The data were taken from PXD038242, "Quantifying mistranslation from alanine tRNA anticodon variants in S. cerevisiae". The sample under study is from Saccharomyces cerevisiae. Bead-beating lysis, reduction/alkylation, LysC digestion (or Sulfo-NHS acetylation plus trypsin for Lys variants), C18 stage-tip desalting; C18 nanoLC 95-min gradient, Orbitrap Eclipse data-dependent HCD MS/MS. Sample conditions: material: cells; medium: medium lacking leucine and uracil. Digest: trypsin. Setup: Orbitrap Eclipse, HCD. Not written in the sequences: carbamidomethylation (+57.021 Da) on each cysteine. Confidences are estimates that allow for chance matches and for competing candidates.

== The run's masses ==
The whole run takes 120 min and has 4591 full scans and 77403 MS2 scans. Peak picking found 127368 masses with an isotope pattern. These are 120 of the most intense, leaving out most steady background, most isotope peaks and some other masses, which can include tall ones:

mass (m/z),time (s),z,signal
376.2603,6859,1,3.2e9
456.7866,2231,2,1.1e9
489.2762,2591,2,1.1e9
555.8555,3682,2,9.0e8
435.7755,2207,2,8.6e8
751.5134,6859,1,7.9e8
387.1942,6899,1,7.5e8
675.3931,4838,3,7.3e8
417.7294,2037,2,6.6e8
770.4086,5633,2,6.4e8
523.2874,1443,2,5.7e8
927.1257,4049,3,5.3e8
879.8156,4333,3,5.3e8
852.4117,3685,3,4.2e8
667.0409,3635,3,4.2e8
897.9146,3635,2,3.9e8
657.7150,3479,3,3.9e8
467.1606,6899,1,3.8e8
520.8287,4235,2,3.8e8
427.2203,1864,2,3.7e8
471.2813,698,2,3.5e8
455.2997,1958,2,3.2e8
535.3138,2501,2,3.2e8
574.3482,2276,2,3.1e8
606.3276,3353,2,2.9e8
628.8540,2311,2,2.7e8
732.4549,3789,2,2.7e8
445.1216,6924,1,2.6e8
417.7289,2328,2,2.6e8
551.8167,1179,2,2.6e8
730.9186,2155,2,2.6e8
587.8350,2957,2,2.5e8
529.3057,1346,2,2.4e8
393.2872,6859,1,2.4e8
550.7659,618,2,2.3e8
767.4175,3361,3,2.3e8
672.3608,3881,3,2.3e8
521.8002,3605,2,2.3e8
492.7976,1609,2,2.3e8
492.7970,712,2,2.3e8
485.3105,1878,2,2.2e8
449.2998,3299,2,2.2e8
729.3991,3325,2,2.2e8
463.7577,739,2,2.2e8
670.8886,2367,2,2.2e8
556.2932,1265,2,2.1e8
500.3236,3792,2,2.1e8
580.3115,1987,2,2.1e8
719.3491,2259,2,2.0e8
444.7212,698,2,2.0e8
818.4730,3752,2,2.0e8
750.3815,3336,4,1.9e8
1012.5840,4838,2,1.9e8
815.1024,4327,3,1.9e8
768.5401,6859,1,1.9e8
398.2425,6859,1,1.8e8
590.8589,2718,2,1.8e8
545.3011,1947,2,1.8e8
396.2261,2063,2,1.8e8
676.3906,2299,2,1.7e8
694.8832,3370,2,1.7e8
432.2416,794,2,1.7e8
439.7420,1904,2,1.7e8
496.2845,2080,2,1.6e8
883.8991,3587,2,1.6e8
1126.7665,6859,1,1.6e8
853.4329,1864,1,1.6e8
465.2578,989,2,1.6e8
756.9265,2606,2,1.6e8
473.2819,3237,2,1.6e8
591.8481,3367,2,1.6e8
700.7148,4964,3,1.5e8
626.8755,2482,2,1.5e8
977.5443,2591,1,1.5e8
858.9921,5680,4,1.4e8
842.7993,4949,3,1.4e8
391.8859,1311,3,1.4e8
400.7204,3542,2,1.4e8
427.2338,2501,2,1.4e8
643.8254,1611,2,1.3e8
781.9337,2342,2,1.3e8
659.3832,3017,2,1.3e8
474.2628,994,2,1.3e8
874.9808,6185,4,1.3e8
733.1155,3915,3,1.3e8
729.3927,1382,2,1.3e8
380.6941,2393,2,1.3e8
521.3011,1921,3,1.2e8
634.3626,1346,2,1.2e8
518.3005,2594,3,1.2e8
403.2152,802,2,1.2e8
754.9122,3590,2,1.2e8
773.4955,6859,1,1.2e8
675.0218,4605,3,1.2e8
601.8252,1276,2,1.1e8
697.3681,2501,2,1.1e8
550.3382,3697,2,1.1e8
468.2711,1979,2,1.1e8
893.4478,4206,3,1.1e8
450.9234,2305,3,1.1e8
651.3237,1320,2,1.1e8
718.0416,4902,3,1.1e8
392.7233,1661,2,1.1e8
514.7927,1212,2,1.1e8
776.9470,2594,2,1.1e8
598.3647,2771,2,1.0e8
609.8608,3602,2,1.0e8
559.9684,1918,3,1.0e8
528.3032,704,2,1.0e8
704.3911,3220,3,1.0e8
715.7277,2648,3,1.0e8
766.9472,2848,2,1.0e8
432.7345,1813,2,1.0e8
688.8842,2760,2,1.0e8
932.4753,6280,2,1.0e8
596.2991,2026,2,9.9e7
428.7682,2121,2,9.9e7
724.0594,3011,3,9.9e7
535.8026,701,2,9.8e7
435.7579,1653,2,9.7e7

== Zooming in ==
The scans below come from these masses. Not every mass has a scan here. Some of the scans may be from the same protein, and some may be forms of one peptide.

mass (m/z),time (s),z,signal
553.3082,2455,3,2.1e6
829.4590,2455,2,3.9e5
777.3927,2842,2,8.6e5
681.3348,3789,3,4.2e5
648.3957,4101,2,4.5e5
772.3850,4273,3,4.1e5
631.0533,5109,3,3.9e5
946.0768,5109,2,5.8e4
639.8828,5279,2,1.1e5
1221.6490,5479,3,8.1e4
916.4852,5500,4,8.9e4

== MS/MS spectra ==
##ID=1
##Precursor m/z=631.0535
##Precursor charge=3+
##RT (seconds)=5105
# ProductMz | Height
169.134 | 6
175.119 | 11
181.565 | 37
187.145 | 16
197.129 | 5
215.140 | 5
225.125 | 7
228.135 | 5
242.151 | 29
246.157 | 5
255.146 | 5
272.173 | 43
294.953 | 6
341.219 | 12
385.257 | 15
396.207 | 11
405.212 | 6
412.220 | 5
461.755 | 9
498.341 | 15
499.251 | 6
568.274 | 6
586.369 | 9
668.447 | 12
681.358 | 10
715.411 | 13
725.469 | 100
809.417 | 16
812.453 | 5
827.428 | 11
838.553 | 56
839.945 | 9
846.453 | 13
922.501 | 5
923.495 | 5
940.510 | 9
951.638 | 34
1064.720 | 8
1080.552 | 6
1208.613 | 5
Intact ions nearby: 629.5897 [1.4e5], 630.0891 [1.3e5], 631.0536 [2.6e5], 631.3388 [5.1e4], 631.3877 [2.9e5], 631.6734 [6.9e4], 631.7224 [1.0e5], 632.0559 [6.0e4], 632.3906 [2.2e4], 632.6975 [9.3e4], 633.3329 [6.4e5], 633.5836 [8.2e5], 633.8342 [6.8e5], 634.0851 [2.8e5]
Candidates:
#1 AK[Acetyl]PVTNSSILLGK[Acetyl]ILPR (confidence 85%)
Peaks accounted for:
y1 +R	175.119
y2 +P	272.173
y3 +L	385.257
y4 +I	498.341
y5 +K[Acetyl]	668.447
y6 +G	725.469
y7 +L	838.553
y8 +L	951.638
y9 +I	1064.720
b2 +AK[Acetyl]	242.151
b8	827.428
b9 +I	940.510
y2-NH3	255.146
b2-NH3	225.125
b8-H2O	809.417
b8-H2O^2+	405.212
b9-H2O	922.501
b9-H2O^2+	461.755
PV-CO internal	169.134
PV internal	197.129
GK[Acetyl] internal	228.135
LGK[Acetyl] internal	341.219
PVTN internal	412.220
PVTNS internal	499.251

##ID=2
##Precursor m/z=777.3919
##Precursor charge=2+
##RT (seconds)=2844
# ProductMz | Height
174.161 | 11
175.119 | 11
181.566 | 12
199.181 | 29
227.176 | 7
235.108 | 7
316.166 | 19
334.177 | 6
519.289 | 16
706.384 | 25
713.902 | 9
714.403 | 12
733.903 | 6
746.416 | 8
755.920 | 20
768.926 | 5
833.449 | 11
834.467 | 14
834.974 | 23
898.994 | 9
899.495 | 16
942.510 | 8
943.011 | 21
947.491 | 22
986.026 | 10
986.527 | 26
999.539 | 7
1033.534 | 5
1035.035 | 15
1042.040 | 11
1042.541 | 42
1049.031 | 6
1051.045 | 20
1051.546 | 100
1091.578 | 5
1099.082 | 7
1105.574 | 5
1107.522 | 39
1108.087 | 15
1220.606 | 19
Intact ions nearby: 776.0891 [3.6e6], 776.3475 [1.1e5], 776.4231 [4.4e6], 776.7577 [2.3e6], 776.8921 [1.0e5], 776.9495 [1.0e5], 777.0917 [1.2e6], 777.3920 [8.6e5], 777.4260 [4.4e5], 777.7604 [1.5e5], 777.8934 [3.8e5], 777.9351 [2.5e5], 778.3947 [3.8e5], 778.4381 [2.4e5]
Candidates:
#1 FSVLCNSNISK[Acetyl]SR (confidence 99%)
Peaks accounted for:
y1 +R	175.119
y4 +SK[Acetyl]S	519.289
y6 +NI	746.416
y7 +S	833.449
y8 +N	947.491
y9 +C	1107.522
y10 +L	1220.606
b2 +FS	235.108
b3 +V	334.177
b3-H2O	316.166

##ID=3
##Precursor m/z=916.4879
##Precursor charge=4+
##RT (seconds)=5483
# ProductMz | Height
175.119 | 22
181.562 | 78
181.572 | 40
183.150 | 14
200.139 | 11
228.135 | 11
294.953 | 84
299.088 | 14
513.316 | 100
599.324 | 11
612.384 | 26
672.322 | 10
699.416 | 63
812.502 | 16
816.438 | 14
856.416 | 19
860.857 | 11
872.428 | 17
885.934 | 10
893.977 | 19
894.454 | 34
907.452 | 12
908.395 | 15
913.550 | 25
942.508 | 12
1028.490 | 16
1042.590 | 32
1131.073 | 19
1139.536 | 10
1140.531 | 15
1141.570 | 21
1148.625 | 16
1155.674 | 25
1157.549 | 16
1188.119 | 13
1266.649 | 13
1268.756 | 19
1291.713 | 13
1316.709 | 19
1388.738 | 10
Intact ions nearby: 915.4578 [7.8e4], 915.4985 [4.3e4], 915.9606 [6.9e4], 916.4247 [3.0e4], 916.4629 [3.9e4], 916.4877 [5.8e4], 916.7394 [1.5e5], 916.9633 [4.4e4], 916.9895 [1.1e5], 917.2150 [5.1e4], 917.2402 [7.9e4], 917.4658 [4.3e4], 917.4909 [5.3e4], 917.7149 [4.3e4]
Candidates:
#1 NIK[Acetyl]NTNEEATPIPSSETK[Acetyl]ADGILLETISVPQIR (confidence 35%)
Peaks accounted for:
y1 +R	175.119
y4 +PQI	513.316
y5 +V	612.384
y6 +S	699.416
y7 +I	812.502
y8 +T	913.550
y9 +E	1042.590
y10 +L	1155.674
y11 +L	1268.756
y21^2+	1148.625
b2 +NI	228.135
b7	856.416
b10 +EAT	1157.549
b10-H2O	1139.536
a2	200.139
PSSETK[Acetyl] internal	672.322

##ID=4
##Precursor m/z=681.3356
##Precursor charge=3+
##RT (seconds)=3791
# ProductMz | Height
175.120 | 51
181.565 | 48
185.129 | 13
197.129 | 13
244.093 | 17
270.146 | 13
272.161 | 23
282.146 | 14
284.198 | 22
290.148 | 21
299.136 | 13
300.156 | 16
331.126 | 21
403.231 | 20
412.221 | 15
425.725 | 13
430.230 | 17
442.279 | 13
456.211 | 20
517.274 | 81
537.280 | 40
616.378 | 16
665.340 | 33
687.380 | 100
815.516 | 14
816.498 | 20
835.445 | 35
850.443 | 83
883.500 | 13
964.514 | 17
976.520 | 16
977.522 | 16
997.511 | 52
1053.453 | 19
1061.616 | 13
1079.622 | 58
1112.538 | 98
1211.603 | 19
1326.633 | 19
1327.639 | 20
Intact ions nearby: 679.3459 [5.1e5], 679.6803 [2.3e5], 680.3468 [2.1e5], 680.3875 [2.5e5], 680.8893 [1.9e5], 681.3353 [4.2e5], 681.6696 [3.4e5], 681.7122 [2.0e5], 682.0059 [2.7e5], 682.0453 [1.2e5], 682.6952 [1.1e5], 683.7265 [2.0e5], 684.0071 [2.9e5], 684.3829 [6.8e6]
Candidates:
#1 AASSLASQDVDFYK[Acetyl]NLDR (confidence 99%)
Peaks accounted for:
y1 +R	175.120
y2 +D	290.148
y3 +L	403.231
y4 +N	517.274
y5 +K[Acetyl]	687.380
y6 +Y	850.443
y6^2+	425.725
y7 +F	997.511
y8 +D	1112.538
y9 +V	1211.603
y10 +D	1326.633
b5	430.230
b4-H2O	299.136
b5-H2O	412.221
LA internal	185.129
QD internal	244.093
SLA internal	272.161
SQD internal	331.126
y10 M+1	1327.639

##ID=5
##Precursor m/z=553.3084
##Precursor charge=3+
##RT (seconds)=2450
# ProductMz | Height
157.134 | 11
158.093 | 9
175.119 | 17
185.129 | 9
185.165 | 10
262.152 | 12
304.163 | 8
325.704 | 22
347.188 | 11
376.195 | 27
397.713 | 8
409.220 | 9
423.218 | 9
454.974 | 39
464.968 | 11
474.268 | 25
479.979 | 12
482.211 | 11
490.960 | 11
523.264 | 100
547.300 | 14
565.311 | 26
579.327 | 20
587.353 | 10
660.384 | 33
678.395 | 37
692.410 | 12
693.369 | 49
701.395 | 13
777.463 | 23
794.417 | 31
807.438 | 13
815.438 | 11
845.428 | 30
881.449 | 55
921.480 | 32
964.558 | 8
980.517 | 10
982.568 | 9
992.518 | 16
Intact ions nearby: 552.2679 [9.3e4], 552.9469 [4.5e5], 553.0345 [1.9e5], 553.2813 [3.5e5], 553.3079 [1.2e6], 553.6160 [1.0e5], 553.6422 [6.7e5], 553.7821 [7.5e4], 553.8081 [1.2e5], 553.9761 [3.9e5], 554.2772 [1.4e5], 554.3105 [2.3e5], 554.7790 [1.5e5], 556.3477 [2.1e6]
Candidates:
#1 VLQHSIVSTK[Acetyl]FNSR (confidence 99%)
Peaks accounted for:
y1 +R	175.119
y2 +S	262.152
y3 +N	376.195
y4 +F	523.264
y5 +K[Acetyl]	693.369
y5^2+	347.188
y6 +T	794.417
y6^2+	397.713
y7 +S	881.449
y8 +V	980.517
y9^2+ +I	547.300
b5	565.311
b6 +I	678.395
b7 +V	777.463
y1-NH3	158.093
b6-H2O	660.384
b9-H2O^2+	474.268
a2	185.165

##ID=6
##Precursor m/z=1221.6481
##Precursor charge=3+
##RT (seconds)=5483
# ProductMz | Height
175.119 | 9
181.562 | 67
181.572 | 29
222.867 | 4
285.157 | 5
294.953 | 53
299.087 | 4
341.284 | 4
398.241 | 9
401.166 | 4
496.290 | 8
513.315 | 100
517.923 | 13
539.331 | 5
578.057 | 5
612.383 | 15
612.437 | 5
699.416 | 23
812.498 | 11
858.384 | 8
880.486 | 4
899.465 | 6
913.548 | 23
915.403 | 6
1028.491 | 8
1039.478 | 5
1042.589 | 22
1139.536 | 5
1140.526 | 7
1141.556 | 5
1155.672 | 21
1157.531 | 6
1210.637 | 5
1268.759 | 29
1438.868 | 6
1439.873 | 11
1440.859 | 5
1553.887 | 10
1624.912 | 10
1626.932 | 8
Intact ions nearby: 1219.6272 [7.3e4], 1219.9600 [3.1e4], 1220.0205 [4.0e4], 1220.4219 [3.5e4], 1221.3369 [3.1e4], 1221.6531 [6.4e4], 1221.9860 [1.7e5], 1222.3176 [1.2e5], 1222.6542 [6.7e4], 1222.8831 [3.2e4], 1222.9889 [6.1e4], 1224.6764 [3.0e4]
Candidates:
#1 NIK[Acetyl]NTNEEATPIPSSETK[Acetyl]ADGILLETISVPQIR (confidence 40%)
Peaks accounted for:
y1 +R	175.119
y4 +PQI	513.315
y5 +V	612.383
y6 +S	699.416
y7 +I	812.498
y8 +T	913.548
y9 +E	1042.589
y10 +L	1155.672
y11 +L	1268.759
y13 +GI	1438.868
y14 +D	1553.887
y15 +A	1624.912
b3 +NIK[Acetyl]	398.241
b10	1157.531
b21^2+	1141.556
y4-NH3	496.290
b9-NH3	1039.478
b10-H2O	1139.536
b10-NH3	1140.526
K[Acetyl]N internal	285.157
PSSE internal	401.166
y13 M+1	1439.873

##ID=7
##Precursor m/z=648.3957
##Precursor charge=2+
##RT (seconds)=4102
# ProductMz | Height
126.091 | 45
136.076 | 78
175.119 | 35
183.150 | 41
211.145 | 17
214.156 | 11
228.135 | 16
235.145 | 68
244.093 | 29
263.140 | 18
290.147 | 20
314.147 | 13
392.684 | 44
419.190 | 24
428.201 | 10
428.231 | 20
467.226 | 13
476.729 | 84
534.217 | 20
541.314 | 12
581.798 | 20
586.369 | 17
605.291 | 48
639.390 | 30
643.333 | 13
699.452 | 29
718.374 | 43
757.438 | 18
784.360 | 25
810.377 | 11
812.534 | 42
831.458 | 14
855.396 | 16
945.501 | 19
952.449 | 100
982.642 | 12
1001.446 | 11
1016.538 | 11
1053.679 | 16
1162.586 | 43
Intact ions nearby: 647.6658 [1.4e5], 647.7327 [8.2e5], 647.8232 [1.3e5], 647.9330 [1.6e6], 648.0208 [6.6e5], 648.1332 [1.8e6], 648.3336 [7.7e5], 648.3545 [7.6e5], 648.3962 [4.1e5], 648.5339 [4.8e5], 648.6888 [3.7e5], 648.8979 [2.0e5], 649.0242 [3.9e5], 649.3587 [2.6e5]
Candidates:
#1 QNAK[Acetyl]LLANLIR (confidence 99%)
Peaks accounted for:
y1 +R	175.119
y5	586.369
y6 +L	699.452
y7 +L	812.534
y8 +K[Acetyl]	982.642
y9 +A	1053.679
b3 +QNA	314.147
b4-NH3	467.226
precursor-H2O^2+	639.390
imm(K(ac)-NH3)	126.091
Likely interfering peptide: YVDQLNEDPHTHGIIVQLPLPAHLDEDR, 5+, precursor 647.73. Ions: b2 263.140, y2 290.147, y3 419.190, y4 534.217, y6 784.360, y7 855.396, y8 952.449, y10 1162.586

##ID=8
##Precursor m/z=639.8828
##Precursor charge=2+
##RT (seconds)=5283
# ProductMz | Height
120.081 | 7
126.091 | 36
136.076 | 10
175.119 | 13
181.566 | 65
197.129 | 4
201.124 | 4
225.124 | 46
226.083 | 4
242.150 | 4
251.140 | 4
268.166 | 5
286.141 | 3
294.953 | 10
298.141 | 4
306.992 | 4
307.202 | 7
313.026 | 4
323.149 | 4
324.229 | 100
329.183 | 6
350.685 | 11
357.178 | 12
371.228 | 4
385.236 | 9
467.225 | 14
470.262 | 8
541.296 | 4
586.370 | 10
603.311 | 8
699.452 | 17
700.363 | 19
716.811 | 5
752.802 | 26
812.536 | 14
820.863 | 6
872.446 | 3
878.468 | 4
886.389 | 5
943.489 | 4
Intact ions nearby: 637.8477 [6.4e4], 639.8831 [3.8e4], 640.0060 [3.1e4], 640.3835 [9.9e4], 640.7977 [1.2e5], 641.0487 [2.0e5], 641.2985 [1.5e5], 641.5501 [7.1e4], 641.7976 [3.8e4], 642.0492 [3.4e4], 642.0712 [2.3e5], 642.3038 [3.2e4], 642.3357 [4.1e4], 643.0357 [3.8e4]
Compared with scan 7, the neutral mass is about 17.03 Da lighter. Shared peaks include scan 7's y1, y5, y6 and y7.
Candidates:
#1 [Gln->pyro-Glu]-QNAK[Acetyl]LLANLIR (confidence 90%)
Peaks accounted for:
y1 +R	175.119
y5	586.370
y6 +L	699.452
y7 +L	812.536
b2 +[Gln->pyro-Glu]-QN	226.083
b4 +AK[Acetyl]	467.225
b8	878.468
imm(K(ac)-NH3)	126.091

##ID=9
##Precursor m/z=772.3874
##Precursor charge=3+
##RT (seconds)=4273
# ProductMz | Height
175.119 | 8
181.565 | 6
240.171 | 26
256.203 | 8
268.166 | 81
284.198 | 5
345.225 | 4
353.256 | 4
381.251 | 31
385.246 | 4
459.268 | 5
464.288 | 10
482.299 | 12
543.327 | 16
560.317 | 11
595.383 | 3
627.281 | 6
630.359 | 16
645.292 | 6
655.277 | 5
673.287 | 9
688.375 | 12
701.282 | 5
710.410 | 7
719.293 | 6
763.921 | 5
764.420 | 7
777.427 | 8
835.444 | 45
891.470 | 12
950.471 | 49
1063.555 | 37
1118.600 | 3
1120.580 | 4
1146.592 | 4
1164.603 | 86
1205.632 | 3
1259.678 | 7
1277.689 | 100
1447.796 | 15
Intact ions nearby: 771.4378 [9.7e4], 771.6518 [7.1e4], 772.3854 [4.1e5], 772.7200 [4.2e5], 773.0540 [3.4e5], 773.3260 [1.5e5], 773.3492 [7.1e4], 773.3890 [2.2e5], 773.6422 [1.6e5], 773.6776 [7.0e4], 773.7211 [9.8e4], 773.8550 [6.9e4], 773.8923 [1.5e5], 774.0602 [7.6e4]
Candidates:
#1 GSDLQYLGEFSGK[Acetyl]NFSPTK[Acetyl]R (confidence 40%)
Peaks accounted for:
y1 +R	175.119
y2 +K[Acetyl]	345.225
y4 +PT	543.327
y5 +S	630.359
y6 +F	777.427
y7 +N	891.470
y9 +GK[Acetyl]	1118.600
y10 +S	1205.632

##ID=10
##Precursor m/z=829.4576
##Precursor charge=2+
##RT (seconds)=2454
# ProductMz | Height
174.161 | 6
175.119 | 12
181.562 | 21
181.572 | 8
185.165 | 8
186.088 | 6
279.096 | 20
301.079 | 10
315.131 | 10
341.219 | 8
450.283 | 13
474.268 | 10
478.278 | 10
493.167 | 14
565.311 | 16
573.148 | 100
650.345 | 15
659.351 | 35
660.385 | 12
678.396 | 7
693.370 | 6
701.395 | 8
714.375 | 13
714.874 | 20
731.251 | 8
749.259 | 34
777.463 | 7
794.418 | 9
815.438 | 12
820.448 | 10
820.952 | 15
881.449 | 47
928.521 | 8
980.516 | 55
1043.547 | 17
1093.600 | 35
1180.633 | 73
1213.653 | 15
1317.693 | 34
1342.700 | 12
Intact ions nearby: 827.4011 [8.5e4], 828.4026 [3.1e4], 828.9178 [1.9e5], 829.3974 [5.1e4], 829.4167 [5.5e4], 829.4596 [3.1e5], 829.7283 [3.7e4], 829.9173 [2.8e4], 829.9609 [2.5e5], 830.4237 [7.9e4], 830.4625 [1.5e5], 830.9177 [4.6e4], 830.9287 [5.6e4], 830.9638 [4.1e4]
The same neutral mass as scan 5, at another charge and at about the same time. Shared peaks include scan 5's b5, b6, b7, y1, y5, y6, y7 and y8.
Candidates:
#1 VLQHSIVSTK[Acetyl]FNSR (confidence 99%)
Peaks accounted for:
y1 +R	175.119
y5	693.370
y6 +T	794.418
y7 +S	881.449
y8 +V	980.516
y9 +I	1093.600
y10 +S	1180.633
y11 +H	1317.693
y11^2+	659.351
b3 +VLQ	341.219
b4 +H	478.278
b5 +S	565.311
b6 +I	678.396
b7 +V	777.463
y11-H2O^2+	650.345
y12-H2O^2+	714.375
b6-H2O	660.385
b9-H2O^2+	474.268
a2	185.165
a4	450.283
precursor-H2O^2+	820.448
y12-H2O^2+ M+1	714.874
precursor-H2O^2+ M+1	820.952

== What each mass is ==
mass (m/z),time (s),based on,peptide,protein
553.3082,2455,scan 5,VLQHSIVSTK[Acetyl]FNSR,SAC1
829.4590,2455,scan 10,VLQHSIVSTK[Acetyl]FNSR,SAC1
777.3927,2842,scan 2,FSVLCNSNISK[Acetyl]SR,RRP6
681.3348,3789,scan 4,AASSLASQDVDFYK[Acetyl]NLDR,RRP6
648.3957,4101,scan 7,QNAK[Acetyl]LLANLIR,RRP6
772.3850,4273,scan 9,GSDLQYLGEFSGK[Acetyl]NFSPTK[Acetyl]R (only a guess),"RRP6, if the peptide is right"
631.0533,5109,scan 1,AK[Acetyl]PVTNSSILLGK[Acetyl]ILPR,RRP6
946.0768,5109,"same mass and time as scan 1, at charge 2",AK[Acetyl]PVTNSSILLGK[Acetyl]ILPR,RRP6
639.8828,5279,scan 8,[Gln->pyro-Glu]-QNAK[Acetyl]LLANLIR,RRP6
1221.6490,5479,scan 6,NIK[Acetyl]NTNEEATPIPSSETK[Acetyl]ADGILLETISVPQIR (only a guess),"RRP6, if the peptide is right"
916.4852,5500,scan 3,NIK[Acetyl]NTNEEATPIPSSETK[Acetyl]ADGILLETISVPQIR (only a guess),"RRP6, if the peptide is right"

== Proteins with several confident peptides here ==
- Scans 1, 2, 4, 7 and 8: 4 peptides of Exosome complex exonuclease RRP6 (RRP6, Q12149). These scans cover residues 19-36, 496-506 and 549-578 of its 733 residues. Scans 3, 6 and 9 may belong here too.